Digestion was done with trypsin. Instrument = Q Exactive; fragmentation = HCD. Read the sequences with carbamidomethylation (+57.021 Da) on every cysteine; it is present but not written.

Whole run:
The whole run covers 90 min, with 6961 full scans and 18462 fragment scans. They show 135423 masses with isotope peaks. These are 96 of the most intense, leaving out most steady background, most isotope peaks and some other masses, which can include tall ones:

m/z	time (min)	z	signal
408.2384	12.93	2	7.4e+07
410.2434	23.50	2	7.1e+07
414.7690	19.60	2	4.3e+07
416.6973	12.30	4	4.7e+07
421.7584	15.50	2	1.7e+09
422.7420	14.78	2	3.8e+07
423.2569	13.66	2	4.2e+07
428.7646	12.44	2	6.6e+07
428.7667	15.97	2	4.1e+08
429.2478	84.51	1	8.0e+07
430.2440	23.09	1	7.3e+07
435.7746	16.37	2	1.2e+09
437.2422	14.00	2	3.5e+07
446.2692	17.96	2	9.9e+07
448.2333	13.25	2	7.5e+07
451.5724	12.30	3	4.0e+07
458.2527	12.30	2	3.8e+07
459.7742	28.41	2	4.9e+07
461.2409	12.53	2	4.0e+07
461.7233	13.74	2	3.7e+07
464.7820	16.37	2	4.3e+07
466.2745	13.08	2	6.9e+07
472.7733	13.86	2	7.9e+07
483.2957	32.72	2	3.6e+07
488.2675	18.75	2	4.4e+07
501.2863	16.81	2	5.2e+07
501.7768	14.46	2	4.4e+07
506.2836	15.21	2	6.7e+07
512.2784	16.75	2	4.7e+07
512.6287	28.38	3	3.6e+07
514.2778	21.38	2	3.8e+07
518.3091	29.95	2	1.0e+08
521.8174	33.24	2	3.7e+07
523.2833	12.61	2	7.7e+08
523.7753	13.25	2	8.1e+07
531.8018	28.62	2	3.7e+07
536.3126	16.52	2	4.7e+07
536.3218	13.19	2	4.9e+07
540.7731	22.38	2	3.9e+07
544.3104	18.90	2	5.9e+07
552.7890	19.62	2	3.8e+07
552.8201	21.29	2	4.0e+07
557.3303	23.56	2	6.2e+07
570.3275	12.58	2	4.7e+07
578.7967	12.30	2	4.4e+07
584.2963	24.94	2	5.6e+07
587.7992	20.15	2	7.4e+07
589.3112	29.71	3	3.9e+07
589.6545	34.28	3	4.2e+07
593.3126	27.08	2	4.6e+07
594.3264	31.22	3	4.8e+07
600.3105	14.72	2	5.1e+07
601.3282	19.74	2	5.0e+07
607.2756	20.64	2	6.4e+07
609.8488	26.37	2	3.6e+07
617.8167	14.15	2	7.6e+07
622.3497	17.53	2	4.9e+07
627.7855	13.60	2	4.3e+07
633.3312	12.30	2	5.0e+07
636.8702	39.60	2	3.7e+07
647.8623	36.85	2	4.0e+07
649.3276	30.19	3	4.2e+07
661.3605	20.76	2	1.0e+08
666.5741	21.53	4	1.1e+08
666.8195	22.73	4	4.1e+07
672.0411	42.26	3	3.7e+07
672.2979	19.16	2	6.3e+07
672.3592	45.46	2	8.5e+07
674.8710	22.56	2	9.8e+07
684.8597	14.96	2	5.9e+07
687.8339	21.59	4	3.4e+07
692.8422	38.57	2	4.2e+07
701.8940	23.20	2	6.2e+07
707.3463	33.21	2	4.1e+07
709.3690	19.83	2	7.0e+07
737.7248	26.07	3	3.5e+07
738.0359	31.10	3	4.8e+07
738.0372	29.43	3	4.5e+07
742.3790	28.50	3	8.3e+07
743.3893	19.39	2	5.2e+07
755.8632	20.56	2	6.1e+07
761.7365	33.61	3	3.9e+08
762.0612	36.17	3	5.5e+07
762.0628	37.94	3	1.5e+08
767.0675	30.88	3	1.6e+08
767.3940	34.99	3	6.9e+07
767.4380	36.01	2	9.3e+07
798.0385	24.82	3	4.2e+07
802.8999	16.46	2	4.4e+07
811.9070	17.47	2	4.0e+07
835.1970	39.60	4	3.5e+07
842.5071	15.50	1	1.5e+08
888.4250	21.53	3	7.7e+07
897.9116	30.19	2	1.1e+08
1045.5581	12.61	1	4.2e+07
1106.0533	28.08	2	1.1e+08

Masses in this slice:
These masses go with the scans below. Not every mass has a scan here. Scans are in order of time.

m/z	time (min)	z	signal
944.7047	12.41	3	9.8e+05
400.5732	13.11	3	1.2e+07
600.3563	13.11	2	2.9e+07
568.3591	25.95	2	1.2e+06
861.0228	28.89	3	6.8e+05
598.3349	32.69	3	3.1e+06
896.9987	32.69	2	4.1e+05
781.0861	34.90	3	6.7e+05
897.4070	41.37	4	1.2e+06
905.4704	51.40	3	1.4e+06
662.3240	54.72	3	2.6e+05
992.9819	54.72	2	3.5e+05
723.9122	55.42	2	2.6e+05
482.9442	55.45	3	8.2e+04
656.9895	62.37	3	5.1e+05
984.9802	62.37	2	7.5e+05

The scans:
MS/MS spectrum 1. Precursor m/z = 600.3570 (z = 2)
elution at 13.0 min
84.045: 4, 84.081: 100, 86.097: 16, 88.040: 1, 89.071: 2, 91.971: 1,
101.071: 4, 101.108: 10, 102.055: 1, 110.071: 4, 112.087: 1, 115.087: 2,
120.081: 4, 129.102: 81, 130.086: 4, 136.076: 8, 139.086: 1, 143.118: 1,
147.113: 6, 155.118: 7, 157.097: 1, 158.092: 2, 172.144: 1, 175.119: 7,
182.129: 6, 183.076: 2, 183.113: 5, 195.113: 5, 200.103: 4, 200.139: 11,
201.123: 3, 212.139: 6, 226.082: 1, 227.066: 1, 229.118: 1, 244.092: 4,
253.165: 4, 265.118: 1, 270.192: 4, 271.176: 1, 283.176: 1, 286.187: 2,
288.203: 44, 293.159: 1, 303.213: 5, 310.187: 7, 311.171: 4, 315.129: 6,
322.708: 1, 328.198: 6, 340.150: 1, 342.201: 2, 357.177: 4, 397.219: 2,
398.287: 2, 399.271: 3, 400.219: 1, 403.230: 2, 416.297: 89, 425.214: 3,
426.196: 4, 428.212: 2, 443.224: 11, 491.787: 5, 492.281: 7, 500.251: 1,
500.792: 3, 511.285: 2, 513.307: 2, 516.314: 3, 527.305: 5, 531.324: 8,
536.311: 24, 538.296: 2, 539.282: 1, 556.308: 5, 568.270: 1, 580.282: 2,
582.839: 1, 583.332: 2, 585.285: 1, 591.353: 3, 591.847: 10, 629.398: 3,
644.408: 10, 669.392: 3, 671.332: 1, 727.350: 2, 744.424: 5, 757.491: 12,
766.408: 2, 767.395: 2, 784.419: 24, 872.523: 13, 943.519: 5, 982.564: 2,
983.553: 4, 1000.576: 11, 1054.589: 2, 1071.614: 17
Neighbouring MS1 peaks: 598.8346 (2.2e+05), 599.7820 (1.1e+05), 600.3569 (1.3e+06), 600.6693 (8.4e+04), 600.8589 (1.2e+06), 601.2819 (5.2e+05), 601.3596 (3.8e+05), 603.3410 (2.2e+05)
Assignment: KAQDILDIRK
Match confidence: probable
Ions assigned:
  84.081 imm(K-NH3)
  416.297 y3
  129.102 y1-H2O
  784.419 b7
  536.311 y9^2
  1071.614 y9
  86.097 imm(L/I)
  872.523 y7
  757.491 y6
  443.224 b4
  200.139 b2
  1000.576 y8
  101.108 a1
  591.847 parent-NH3^2
  644.408 y5
  531.324 y4
  492.281 y8-NH3^2
  310.187 b3-H2O
  328.198 b3
  182.129 b2-H2O
  147.113 y1
  315.129 AQD internal
  556.308 b5
  183.113 b2-NH3
  527.305 b9^2
  491.787 y8-H2O^2
  303.213 y2
  244.092 QD internal
  101.071 imm(Q)
  200.103 AQ internal
  983.553 y8-NH3
  270.192 IR internal
  357.177 QDI internal
  426.196 b4-NH3
  84.045 imm(Q-NH3)
  130.086 y1-NH3
  311.171 b3-NH3
  591.353 parent-H2O^2
  399.271 y3-NH3
  425.214 b4-H2O
  669.392 b6
  201.123 DI-CO internal
  500.792 y8^2
  767.395 b7-NH3
  766.408 b7-H2O
  286.187 y2-NH3
  428.212 AQDI internal
  538.296 b5-H2O
  1054.589 y9-NH3
  398.287 y3-H2O
  342.201 DIL internal
  982.564 y8-H2O
  229.118 DI internal
  539.282 b5-NH3
  112.087 imm(R-NH3)
  322.708 y5^2
  88.040 imm(D)
  172.144 a2

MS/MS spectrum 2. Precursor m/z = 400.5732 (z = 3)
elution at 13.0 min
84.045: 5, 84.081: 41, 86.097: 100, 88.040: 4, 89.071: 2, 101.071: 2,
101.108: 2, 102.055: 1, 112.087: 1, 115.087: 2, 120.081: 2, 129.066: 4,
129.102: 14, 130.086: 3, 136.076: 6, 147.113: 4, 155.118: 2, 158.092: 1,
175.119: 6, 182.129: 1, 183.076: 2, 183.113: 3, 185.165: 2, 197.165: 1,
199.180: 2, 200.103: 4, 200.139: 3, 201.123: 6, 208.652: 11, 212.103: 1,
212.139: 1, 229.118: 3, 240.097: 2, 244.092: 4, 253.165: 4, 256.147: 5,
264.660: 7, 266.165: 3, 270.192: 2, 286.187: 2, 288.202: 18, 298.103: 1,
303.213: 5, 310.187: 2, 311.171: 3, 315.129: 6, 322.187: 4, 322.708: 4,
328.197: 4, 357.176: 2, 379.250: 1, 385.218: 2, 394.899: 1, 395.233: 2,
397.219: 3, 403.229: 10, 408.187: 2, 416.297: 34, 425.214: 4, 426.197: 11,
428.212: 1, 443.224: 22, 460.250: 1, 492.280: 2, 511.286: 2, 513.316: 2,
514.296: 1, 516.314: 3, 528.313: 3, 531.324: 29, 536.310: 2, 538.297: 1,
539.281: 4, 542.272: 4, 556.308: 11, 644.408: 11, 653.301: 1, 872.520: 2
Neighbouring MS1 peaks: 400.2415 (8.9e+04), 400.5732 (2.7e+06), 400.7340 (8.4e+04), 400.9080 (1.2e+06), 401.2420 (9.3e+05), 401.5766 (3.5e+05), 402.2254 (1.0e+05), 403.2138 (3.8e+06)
The same neutral mass as scan 1, in a different charge state and at about the same time. Shared peaks include that scan's y1, y2, y3, y4, y5, y5^2, y7 and y9^2.
Assignment: KAQDILDIRK
Match confidence: probable
Ions assigned:
  86.097 imm(L/I)
  84.081 imm(K-NH3)
  416.297 y3
  531.324 y4
  443.224 b4
  129.102 y1-H2O
  644.408 y5
  426.197 b4-NH3
  208.652 y3^2
  556.308 b5
  201.123 DI-CO internal
  315.129 AQD internal
  84.045 imm(Q-NH3)
  303.213 y2
  147.113 y1
  88.040 imm(D)
  322.708 y5^2
  200.103 AQ internal
  328.197 b3
  539.281 b5-NH3
  244.092 QD internal
  425.214 b4-H2O
  311.171 b3-NH3
  130.086 y1-NH3
  229.118 DI internal
  183.113 b2-NH3
  200.139 b2
  528.313 a5
  266.165 y4^2
  101.071 imm(Q)
  286.187 y2-NH3
  357.176 QDI internal
  270.192 IR internal
  536.310 y9^2
  385.218 DIR internal
  872.520 y7
  492.280 y8-NH3^2
  101.108 a1
  513.316 y4-H2O
  310.187 b3-H2O
  538.297 b5-H2O
  182.129 b2-H2O
  514.296 y4-NH3
  428.212 AQDI internal
  112.087 imm(R-NH3)
  379.250 y6^2
  394.899 parent-NH3^3

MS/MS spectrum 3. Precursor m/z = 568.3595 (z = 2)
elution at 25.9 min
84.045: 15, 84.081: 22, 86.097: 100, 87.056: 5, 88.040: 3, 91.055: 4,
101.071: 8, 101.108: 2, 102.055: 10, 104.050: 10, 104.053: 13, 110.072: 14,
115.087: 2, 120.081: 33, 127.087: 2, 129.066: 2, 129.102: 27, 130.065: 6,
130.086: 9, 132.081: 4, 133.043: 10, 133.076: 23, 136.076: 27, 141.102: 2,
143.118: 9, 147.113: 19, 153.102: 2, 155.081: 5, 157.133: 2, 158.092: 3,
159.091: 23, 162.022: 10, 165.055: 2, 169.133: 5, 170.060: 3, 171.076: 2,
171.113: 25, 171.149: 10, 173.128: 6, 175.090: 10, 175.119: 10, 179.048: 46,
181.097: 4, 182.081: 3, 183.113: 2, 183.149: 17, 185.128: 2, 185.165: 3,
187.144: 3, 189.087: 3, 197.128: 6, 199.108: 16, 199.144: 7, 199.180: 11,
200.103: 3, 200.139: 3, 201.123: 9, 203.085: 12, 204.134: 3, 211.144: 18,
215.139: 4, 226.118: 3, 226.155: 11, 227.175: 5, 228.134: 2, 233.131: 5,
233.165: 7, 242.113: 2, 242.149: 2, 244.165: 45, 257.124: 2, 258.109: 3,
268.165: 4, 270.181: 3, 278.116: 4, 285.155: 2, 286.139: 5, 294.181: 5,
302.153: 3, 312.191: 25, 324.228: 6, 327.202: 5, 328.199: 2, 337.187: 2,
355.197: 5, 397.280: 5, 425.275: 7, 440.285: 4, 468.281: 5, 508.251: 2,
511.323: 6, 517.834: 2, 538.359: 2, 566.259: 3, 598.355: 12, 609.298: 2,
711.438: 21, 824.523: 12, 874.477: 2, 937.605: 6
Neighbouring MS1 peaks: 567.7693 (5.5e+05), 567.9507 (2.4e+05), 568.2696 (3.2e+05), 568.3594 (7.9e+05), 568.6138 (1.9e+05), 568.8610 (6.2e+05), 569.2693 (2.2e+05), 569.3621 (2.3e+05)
Assignment: TPLIISGPIPK
Match confidence: confident
Ions assigned:
  86.097 imm(L/I)
  244.165 y2
  129.102 y1-H2O
  171.113 a2
  312.191 b3
  84.081 imm(K-NH3)
  711.438 y7
  147.113 y1
  199.108 b2
  824.523 y8
  598.355 y6
  226.155 y2-H2O
  130.086 y1-NH3
  425.275 b4
  324.228 PLI internal
  511.323 y5
  937.605 y9
  397.280 a4
  355.197 ISGP internal
  294.181 b3-H2O
  268.165 GPI internal
  181.097 b2-H2O
  101.108 imm(K)
  517.834 y10^2
  242.113 SGP internal
  538.359 b5

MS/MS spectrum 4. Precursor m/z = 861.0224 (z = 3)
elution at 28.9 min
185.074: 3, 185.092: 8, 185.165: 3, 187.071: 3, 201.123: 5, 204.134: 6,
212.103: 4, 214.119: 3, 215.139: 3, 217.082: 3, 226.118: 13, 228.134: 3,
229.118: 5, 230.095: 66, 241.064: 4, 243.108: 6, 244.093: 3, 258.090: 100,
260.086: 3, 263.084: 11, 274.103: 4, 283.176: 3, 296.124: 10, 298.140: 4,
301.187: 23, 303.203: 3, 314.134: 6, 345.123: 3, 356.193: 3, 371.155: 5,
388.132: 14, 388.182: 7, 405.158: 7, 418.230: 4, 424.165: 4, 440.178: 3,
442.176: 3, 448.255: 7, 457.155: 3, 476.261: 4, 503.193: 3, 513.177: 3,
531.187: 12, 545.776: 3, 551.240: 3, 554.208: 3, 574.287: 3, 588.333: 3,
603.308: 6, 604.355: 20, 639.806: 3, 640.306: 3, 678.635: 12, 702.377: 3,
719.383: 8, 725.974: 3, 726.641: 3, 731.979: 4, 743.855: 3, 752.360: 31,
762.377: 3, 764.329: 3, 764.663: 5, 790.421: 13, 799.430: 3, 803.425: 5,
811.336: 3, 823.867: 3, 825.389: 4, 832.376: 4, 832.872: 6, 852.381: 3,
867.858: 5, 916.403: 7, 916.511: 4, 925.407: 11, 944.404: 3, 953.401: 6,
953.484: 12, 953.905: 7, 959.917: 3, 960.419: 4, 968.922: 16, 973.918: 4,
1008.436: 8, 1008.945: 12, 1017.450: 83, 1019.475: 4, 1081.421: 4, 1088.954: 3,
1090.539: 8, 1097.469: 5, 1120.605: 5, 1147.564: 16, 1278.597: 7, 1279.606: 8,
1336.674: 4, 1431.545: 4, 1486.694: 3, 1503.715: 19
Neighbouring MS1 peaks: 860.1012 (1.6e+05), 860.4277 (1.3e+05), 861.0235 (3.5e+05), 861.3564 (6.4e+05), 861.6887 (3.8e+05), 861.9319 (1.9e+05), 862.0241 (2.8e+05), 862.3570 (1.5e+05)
Assignment: no reliable match

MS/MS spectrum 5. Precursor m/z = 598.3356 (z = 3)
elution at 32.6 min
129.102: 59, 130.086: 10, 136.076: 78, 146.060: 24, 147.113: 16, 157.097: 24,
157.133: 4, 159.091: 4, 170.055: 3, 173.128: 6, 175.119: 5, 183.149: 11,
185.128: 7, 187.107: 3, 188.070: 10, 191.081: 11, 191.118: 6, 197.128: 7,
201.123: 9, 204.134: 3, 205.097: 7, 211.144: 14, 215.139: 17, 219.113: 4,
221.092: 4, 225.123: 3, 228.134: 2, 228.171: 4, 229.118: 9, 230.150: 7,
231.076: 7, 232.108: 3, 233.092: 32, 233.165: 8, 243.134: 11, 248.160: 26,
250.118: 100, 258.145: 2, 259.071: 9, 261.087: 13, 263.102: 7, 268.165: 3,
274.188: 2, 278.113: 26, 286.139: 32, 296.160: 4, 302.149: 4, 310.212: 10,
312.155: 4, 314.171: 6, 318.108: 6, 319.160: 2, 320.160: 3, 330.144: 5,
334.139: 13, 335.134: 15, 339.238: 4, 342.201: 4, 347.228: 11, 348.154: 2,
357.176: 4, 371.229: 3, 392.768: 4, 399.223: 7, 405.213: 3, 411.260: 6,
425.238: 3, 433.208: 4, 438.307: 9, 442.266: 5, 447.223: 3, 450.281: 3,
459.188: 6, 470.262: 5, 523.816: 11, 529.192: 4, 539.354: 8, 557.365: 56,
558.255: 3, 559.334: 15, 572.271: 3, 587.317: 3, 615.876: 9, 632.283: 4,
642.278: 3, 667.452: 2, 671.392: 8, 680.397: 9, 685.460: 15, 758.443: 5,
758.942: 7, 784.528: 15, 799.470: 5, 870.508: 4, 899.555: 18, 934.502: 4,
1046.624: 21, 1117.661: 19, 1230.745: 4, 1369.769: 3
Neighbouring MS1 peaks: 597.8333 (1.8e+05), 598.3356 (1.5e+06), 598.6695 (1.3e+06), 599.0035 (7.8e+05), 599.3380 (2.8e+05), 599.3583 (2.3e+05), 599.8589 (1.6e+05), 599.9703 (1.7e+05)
Assignment: NYGVELAFDVKPIVTK
Match confidence: confident
Ions assigned:
  250.118 a2
  136.076 imm(Y)
  129.102 y1-H2O
  557.365 y5
  286.139 GVE internal
  248.160 y2
  278.113 b2
  157.097 GV internal
  1046.624 y9
  1117.661 y10
  899.555 y8
  215.139 EL-CO internal
  147.113 y1
  784.528 y7
  335.134 b3
  559.334 y10^2
  685.460 y6
  211.144 PI internal
  334.139 AFD internal
  261.087 b2-NH3
  347.228 y3
  183.149 PI-CO internal
  243.134 EL internal
  523.816 y9^2
  310.212 PIV internal
  130.086 y1-NH3
  229.118 VE internal
  201.123 VT internal
  680.397 y12^2
  438.307 VKPI internal
  615.876 y11^2
  539.354 y5-H2O
  671.392 y12-H2O^2
  399.223 GVEL internal
  263.102 FD internal
  230.150 y2-H2O
  758.942 y14^2+i
  185.128 LA internal
  173.128 VT-CO internal
  191.118 AF-CO internal
  318.108 b3-NH3
  411.260 PIVT internal
  314.171 ELA internal
  758.443 y14^2
  157.133 LA-CO internal
  228.171 VK internal
  296.160 ELA-H2O internal
  221.092 YG internal
  392.768 y7^2
  433.208 AFDV internal
  1230.745 y11
  219.113 AF internal
  339.238 KPI internal
  342.201 VEL internal
  447.223 LAFD internal
  450.281 y8^2
  320.160 YGV internal
  225.123 EL-H2O internal
  667.452 y6-H2O

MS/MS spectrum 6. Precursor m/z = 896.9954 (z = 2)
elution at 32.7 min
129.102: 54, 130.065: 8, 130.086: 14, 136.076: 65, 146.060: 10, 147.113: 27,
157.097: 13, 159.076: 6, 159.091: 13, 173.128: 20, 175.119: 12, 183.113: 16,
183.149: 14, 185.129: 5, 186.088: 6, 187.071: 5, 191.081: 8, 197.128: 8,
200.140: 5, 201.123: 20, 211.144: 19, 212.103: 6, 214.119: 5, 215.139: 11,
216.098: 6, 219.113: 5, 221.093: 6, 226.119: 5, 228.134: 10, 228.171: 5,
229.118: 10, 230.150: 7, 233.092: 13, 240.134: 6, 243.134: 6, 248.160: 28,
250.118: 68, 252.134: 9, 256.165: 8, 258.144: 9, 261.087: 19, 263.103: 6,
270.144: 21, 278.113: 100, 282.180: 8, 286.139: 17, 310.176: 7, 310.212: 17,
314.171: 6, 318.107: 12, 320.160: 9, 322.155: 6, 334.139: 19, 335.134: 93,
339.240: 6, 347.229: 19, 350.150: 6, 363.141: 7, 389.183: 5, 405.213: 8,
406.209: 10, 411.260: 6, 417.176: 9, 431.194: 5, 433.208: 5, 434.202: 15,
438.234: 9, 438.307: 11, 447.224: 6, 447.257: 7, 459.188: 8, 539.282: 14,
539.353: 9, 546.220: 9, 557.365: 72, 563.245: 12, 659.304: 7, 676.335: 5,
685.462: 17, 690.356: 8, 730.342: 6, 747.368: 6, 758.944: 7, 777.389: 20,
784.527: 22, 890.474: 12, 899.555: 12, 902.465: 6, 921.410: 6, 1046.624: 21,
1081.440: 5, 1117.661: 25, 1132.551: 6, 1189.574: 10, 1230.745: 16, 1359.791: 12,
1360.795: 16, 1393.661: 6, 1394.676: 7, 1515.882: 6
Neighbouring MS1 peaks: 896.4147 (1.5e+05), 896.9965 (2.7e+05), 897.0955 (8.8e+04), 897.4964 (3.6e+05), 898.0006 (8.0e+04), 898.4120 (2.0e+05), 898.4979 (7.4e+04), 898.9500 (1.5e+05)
The same neutral mass as scan 5, at another charge and at about the same time. Recurring here: scan 5's y3, y5, y6, y7, y8, y9, y10 and y11.
Assignment: NYGVELAFDVKPIVTK
Match confidence: confident
Ions assigned:
  278.113 b2
  335.134 b3
  557.365 y5
  250.118 a2
  136.076 imm(Y)
  129.102 y1-H2O
  248.160 y2
  147.113 y1
  1117.661 y10
  784.527 y7
  1046.624 y9
  201.123 VT internal
  173.128 VT-CO internal
  347.229 y3
  334.139 AFD internal
  261.087 b2-NH3
  211.144 PI internal
  685.462 y6
  310.212 PIV internal
  286.139 GVE internal
  183.113 VT-H2O internal
  1230.745 y11
  1360.795 y12+i
  434.202 b4
  183.149 PI-CO internal
  130.086 y1-NH3
  157.097 GV internal
  899.555 y8
  318.107 b3-NH3
  1359.791 y12
  563.245 b5
  215.139 EL-CO internal
  438.307 VKPI internal
  229.118 VE internal
  406.209 a4
  546.220 b5-NH3
  417.176 b4-NH3
  320.160 YGV internal
  539.353 y5-H2O
  230.150 y2-H2O
  659.304 b6-NH3
  221.093 YG internal
  243.134 EL internal
  411.260 PIVT internal
  314.171 ELA internal
  1515.882 y14
  730.342 b7-NH3
  447.224 LAFD internal
  747.368 b7
  339.240 KPI internal
  263.103 FD internal
  228.171 VK internal
  185.129 LA internal
  433.208 AFDV internal
  219.113 AF internal
  676.335 b6

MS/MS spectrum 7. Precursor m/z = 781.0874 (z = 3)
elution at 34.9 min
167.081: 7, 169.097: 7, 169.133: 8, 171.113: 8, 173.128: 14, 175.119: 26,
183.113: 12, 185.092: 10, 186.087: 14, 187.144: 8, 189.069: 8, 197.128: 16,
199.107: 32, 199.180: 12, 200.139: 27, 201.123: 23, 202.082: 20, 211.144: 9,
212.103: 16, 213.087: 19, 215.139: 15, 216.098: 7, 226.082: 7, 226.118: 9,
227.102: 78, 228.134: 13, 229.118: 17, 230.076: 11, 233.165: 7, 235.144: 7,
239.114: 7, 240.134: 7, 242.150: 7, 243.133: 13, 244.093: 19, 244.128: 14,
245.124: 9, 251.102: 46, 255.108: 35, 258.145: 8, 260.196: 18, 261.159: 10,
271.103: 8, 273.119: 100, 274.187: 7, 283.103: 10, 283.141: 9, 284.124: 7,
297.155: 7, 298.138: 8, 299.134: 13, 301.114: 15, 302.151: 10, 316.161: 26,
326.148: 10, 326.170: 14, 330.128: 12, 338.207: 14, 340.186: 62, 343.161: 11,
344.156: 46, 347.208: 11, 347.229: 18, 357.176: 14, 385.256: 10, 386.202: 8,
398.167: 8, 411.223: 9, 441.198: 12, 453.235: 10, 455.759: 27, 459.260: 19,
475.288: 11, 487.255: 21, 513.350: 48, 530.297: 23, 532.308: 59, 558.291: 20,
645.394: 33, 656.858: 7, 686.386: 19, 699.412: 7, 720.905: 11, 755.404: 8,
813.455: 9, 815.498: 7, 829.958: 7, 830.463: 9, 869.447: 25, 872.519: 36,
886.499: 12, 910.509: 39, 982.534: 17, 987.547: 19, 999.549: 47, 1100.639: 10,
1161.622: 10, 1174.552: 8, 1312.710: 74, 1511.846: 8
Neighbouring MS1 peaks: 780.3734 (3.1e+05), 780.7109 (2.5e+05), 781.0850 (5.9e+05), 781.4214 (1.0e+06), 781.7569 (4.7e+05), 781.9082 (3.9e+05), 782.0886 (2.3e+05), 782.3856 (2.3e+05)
Assignment: ASNAPELFAKPN(deam)IDGGLIGGASLK
Match confidence: confident
Ions assigned:
  273.119 b3
  1312.710 y14
  340.186 PEL internal
  532.308 y6
  999.549 y20^2
  344.156 b4
  872.519 y10
  255.108 b3-H2O
  645.394 y7
  316.161 a4
  201.123 y4-NH3^2
  487.255 PELF internal
  558.291 PELFA internal
  987.547 y11
  686.386 PELFAK internal
  347.229 y3
  260.196 y2
  186.087 GGA internal
  326.170 PN(deam)I internal
  228.134 GGL internal
  886.499 y18^2
  441.198 PN(deam)ID internal
  720.905 y15^2
  475.288 y5
  230.076 DGG internal
  347.208 FAK internal
  343.161 IDGG internal
  1100.639 y12
  326.148 b4-H2O
  411.223 APEL internal
  830.463 y17^2+i
  245.124 a3
  283.141 NAP internal
  298.138 APE internal
  258.145 y6-NH3^2
  1511.846 y16
  815.498 y9
  829.958 y17^2
  216.098 GAS internal
  656.858 y14^2

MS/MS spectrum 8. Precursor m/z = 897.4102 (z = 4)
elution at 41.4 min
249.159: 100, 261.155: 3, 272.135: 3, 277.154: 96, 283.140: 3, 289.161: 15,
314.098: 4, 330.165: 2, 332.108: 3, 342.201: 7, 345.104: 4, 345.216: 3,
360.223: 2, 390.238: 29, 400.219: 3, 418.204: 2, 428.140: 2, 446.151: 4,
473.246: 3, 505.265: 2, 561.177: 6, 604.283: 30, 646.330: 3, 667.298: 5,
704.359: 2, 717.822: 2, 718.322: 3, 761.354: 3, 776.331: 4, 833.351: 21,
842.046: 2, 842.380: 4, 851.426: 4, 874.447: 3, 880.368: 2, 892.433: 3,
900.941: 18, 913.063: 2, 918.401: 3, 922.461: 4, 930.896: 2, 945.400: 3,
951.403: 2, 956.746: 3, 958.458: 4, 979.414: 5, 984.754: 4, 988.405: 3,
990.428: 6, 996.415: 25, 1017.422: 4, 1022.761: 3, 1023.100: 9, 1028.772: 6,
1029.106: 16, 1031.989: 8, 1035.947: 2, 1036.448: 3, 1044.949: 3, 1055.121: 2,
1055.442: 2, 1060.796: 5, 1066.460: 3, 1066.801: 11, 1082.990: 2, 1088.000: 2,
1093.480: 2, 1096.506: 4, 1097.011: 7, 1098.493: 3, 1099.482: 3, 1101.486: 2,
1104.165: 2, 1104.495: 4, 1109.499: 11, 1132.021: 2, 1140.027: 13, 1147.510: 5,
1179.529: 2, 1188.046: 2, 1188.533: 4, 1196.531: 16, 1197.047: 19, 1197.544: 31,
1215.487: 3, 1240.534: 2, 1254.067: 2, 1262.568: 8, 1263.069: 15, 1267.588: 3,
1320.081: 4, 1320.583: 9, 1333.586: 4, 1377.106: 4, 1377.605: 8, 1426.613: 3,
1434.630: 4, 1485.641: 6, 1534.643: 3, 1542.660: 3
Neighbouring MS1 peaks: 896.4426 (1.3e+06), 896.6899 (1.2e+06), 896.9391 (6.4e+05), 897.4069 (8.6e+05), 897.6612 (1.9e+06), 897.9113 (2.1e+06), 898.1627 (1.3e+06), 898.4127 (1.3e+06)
Assignment: LYLLDTDNDMNSEFDRPITHSLYGGDWENR
Match confidence: confident
Ions assigned:
  249.159 a2
  277.154 b2
  1197.544 y20^2+i
  604.283 y4
  390.238 b3
  996.415 y8
  833.351 y7
  1197.047 y20^2
  900.941 y15^2
  1029.106 y26^3+i
  1196.531 y10
  289.161 y2
  1263.069 y21^2+i
  1140.027 y19^2
  1109.499 y9
  1066.801 y27^3+i
  1320.583 y22^2+i
  1031.989 y17^2
  1377.605 b12-H2O
  1262.568 y21^2
  1097.011 y18^2+i
  342.201 LLD internal
  1028.772 y26^3
  990.428 y25^3
  667.298 y11^2
  1104.495 y28^3+i
  776.331 y6
  1434.630 y12
  1377.106 y23^2
  958.458 y16^2
  345.104 DND internal
  1320.081 y22^2
  1096.506 y18^2
  446.151 DTDN internal
  314.098 DTD-H2O internal
  842.380 y21^3+i
  1333.586 y11
  1188.533 y20-NH3^2
  1066.460 y27^3
  956.746 y24^3
  892.433 y15-NH3^2
  272.135 y2-NH3
  1542.660 y26^2
  918.401 y23^3
  332.108 DTD internal
  718.322 y12^2+i
  717.822 y12^2
  330.165 LDT internal
  1188.046 y20-H2O^2
  505.265 YLLD internal
  1088.000 y18-NH3^2
  842.046 y21^3
  418.204 y3
  1104.165 y28^3

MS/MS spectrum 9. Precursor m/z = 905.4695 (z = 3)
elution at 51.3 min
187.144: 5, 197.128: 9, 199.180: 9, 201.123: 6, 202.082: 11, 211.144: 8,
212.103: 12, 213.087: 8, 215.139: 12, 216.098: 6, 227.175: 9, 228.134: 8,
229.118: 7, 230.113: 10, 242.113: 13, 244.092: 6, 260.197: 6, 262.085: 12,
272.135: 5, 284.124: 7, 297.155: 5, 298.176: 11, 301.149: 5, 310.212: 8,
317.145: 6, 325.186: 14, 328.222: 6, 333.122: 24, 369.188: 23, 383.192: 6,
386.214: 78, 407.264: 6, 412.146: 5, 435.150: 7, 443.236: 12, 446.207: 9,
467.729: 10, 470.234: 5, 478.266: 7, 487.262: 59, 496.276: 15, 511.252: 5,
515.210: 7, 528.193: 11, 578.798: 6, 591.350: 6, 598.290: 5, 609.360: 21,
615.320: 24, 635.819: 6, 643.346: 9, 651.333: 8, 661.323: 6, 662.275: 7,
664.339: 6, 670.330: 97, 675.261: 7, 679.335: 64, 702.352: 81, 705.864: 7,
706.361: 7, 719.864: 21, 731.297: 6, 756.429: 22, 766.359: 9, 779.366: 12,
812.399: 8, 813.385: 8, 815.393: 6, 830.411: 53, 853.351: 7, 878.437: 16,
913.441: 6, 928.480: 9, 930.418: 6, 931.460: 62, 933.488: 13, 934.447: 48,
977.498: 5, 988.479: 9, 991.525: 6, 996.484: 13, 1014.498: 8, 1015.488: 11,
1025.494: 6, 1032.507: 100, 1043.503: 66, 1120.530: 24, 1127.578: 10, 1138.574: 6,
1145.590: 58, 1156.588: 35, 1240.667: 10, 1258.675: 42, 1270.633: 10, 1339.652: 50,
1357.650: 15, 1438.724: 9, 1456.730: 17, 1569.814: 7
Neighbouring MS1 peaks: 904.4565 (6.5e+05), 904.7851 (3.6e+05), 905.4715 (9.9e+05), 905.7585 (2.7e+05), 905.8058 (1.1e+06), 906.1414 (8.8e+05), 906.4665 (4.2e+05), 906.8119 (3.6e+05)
Assignment: IPSPTLFGDDINSVLLTTQSQTPNR
Match confidence: confident
Ions assigned:
  1032.507 y9
  702.352 y6
  386.214 y3
  1043.503 b10
  931.460 y8
  487.262 y4
  1145.590 y10
  830.411 y7
  1339.652 b13-H2O
  1258.675 y11
  1156.588 b11
  615.320 y5
  369.188 y3-NH3
  756.429 b7
  609.360 b6
  1456.730 b14
  496.276 b5
  215.139 TL internal
  212.103 PN internal
  202.082 NS internal
  1015.488 y9-NH3
  298.176 b3
  1270.633 b12
  230.113 TQ internal
  1240.667 y11-H2O
  1127.578 y10-H2O
  199.180 LL-CO internal
  643.346 PSPTLF internal
  928.480 b9
  197.128 TL-H2O internal
  1438.724 b14-H2O
  227.175 LL internal
  1014.498 y9-H2O
  813.385 y7-NH3
  812.399 y7-H2O
  228.134 IN internal
  310.212 LLT-H2O internal
  211.144 b2
  229.118 DI internal
  1569.814 b15
  435.150 FGDD internal
  478.266 b5-H2O
  1025.494 b10-H2O
  328.222 LLT internal
  317.145 TQS internal
  201.123 DI-CO internal
  216.098 QS internal
  913.441 y8-H2O
  1138.574 b11-H2O
  383.192 PSPT internal
  591.350 b6-H2O
  470.234 y4-NH3
  272.135 y2-NH3
  301.149 NSV internal
  187.144 TL-CO internal
  598.290 y5-NH3

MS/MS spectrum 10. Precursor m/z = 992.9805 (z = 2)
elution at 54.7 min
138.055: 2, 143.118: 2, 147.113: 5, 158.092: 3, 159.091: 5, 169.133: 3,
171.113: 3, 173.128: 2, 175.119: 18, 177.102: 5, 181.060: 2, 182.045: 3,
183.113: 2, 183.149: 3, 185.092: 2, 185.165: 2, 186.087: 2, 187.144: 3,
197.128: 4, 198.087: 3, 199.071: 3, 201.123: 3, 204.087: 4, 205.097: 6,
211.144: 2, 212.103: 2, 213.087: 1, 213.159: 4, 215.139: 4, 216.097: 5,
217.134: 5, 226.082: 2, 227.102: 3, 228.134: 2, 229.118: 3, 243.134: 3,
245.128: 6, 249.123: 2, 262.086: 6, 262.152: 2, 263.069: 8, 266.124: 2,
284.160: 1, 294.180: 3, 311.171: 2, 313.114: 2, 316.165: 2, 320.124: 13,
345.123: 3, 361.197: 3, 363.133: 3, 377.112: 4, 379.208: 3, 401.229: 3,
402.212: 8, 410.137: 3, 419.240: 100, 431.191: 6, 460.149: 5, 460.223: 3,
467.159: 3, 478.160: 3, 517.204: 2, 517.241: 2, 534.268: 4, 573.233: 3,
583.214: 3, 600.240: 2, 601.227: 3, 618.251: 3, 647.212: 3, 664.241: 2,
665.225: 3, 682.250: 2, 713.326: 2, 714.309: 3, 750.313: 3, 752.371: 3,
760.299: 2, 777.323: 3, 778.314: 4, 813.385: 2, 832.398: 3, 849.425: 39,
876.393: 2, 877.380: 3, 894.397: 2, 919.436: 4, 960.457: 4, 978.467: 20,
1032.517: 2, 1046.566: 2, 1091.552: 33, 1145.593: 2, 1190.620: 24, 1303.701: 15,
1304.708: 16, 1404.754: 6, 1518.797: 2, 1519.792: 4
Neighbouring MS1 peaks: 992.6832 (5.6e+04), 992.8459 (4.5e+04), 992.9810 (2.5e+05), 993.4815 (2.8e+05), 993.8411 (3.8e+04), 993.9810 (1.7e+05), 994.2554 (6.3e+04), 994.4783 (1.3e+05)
Assignment: GFDM(ox)NTLVIEPFADPFR
Match confidence: confident
Ions assigned:
  419.240 y3
  849.425 y7
  1091.552 y9
  1190.620 y10
  978.467 y8
  175.119 y1
  1304.708 y11+i
  1303.701 y11
  320.124 b3
  263.069 DM(ox) internal
  402.212 y3-NH3
  245.128 PF internal
  431.191 PFAD internal
  262.086 M(ox)N internal
  1404.754 y12
  205.097 b2
  216.097 NT internal
  177.102 a2
  217.134 PF-CO internal
  534.268 y4
  213.159 LV internal
  377.112 DM(ox)N internal
  778.314 b7-NH3
  215.139 TL internal
  960.457 y8-H2O
  197.128 TL-H2O internal
  1519.792 y13+i
  478.160 DM(ox)NT internal
  467.159 b4
  363.133 M(ox)NT internal
  345.123 M(ox)NT-H2O internal
  227.102 EP internal
  877.380 b8-NH3
  243.134 IE internal
  777.323 b7-H2O
  198.087 NT-H2O internal
  832.398 y7-NH3
  618.251 b6-CH4SO
  665.225 b6-NH3
  752.371 y6
  187.144 TL-CO internal
  401.229 y3-H2O
  410.137 FDM(ox) internal
  158.092 y1-NH3
  682.250 b6
  185.092 DP-CO internal
  185.165 LV-CO internal
  517.204 b5-CH4SO
  876.393 b8-H2O
  664.241 b6-H2O
  316.165 PFA internal
  1518.797 y13
  894.397 b8
  517.241 y4-NH3
  213.087 DP internal

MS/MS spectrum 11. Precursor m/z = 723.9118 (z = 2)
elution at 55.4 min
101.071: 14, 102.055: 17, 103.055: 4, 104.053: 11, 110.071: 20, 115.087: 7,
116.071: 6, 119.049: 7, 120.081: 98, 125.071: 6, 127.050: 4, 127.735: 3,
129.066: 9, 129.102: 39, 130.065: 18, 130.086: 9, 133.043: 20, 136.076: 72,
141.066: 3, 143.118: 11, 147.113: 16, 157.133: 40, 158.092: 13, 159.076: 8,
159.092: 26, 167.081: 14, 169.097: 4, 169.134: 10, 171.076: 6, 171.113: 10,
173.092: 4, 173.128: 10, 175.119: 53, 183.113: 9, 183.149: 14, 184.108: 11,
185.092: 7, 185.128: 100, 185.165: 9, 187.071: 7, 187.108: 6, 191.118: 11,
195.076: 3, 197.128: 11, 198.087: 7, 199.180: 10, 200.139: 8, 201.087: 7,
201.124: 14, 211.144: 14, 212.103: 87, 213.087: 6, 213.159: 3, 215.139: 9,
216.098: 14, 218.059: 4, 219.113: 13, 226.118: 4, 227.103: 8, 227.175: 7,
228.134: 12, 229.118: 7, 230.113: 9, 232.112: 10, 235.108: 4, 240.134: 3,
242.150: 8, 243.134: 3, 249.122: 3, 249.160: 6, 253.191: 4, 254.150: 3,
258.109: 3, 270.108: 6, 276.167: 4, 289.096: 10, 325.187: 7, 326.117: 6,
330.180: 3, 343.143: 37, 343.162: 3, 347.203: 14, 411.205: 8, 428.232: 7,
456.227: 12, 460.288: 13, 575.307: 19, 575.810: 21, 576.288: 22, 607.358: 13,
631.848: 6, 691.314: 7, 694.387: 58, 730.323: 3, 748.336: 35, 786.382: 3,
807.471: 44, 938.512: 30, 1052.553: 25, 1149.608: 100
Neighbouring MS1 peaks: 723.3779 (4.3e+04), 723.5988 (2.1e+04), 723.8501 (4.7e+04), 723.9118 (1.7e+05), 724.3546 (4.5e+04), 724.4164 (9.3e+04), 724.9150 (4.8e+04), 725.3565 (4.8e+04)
Assignment: IAIPNMLSFLATR
Match confidence: confident
Ions assigned:
  1149.608 y10
  185.128 b2
  120.081 imm(F)
  212.103 PN internal
  694.387 y6
  175.119 y1
  807.471 y7
  157.133 a2
  343.143 PNM internal
  938.512 y8
  1052.553 y9
  575.810 y10^2+i
  575.307 y10^2
  347.203 y3
  201.124 LS internal
  211.144 IP internal
  183.149 IP-CO internal
  460.288 y4
  607.358 y5
  158.092 y1-NH3
  456.227 IPNM internal
  184.108 PN-CO internal
  104.053 imm(M)
  173.128 LS-CO internal
  183.113 LS-H2O internal
  325.187 IPN internal
  631.848 y11^2
  173.092 AT internal
  235.108 SF internal
  276.167 y2
  330.180 y3-NH3

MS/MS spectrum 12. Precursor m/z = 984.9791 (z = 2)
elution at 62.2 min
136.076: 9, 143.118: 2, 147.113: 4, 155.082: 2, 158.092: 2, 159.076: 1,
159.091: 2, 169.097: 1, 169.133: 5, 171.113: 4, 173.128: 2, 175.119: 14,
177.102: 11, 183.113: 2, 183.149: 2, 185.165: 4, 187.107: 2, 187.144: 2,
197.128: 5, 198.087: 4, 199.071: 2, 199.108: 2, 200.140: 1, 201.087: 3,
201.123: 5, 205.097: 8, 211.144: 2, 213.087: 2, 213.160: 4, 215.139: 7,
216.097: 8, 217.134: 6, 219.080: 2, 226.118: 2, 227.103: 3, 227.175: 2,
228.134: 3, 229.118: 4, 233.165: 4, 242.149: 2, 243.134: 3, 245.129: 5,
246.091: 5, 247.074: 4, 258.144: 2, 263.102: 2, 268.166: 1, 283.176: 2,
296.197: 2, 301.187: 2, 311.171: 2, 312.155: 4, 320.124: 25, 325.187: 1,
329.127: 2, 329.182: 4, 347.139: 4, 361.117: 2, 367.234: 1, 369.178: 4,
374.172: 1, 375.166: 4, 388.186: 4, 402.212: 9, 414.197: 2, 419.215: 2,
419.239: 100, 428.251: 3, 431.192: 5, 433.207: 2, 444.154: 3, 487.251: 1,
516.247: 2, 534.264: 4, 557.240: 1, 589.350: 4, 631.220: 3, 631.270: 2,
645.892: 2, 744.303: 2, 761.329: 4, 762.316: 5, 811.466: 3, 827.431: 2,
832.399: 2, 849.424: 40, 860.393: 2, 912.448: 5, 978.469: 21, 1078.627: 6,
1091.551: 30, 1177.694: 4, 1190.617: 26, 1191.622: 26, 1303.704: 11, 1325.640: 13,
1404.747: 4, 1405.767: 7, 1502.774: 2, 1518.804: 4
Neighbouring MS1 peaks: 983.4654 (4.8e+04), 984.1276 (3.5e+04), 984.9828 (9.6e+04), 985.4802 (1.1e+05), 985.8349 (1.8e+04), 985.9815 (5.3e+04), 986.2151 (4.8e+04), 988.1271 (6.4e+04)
Compared with scan 10, the neutral mass is about 16.00 Da lighter. The peaks in common include that scan's y4, y7, y8, y9, y10, y11, y12 and y13.
Assignment: GFDMNTLVIEPFADPFR
Match confidence: confident
Ions assigned:
  419.239 y3
  849.424 y7
  1091.551 y9
  1191.622 y10+i
  1190.617 y10
  320.124 b3
  978.469 y8
  175.119 y1
  1303.704 y11
  177.102 a2
  402.212 y3-NH3
  216.097 NT internal
  205.097 b2
  215.139 TL internal
  217.134 PF-CO internal
  431.192 PFAD internal
  245.129 PF internal
  197.128 TL-H2O internal
  762.316 b7-NH3
  246.091 MN internal
  1404.747 y12
  347.139 MNT internal
  213.160 LV internal
  761.329 b7-H2O
  198.087 NT-H2O internal
  185.165 LV-CO internal
  329.182 NTL internal
  534.264 y4
  1518.804 y13
  247.074 DM internal
  428.251 NTLV internal
  243.134 IE internal
  227.103 EP internal
  263.102 FD internal
  311.171 NTL-H2O internal
  832.399 y7-NH3
  329.127 MNT-H2O internal
  187.144 TL-CO internal
  219.080 DM-CO internal
  213.087 DP internal
  361.117 DMN internal
  860.393 b8-H2O
  158.092 y1-NH3
  199.108 EP-CO internal
  374.172 EPF internal
  487.251 IEPF internal

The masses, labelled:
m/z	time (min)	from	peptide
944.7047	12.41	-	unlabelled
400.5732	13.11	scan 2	KAQDILDIRK
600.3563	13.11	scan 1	KAQDILDIRK
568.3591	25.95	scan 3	TPLIISGPIPK
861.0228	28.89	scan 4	unlabelled
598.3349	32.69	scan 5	NYGVELAFDVKPIVTK
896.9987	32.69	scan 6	NYGVELAFDVKPIVTK
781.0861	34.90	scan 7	ASNAPELFAKPN(deam)IDGGLIGGASLK
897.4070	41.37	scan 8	LYLLDTDNDMNSEFDRPITHSLYGGDWENR
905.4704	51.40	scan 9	IPSPTLFGDDINSVLLTTQSQTPNR
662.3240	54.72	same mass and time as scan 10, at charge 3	GFDM(ox)NTLVIEPFADPFR
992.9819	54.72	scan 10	GFDM(ox)NTLVIEPFADPFR
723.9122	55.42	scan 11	IAIPNMLSFLATR
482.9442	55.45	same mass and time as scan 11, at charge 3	IAIPNMLSFLATR
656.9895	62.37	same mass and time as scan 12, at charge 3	GFDMNTLVIEPFADPFR
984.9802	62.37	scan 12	GFDMNTLVIEPFADPFR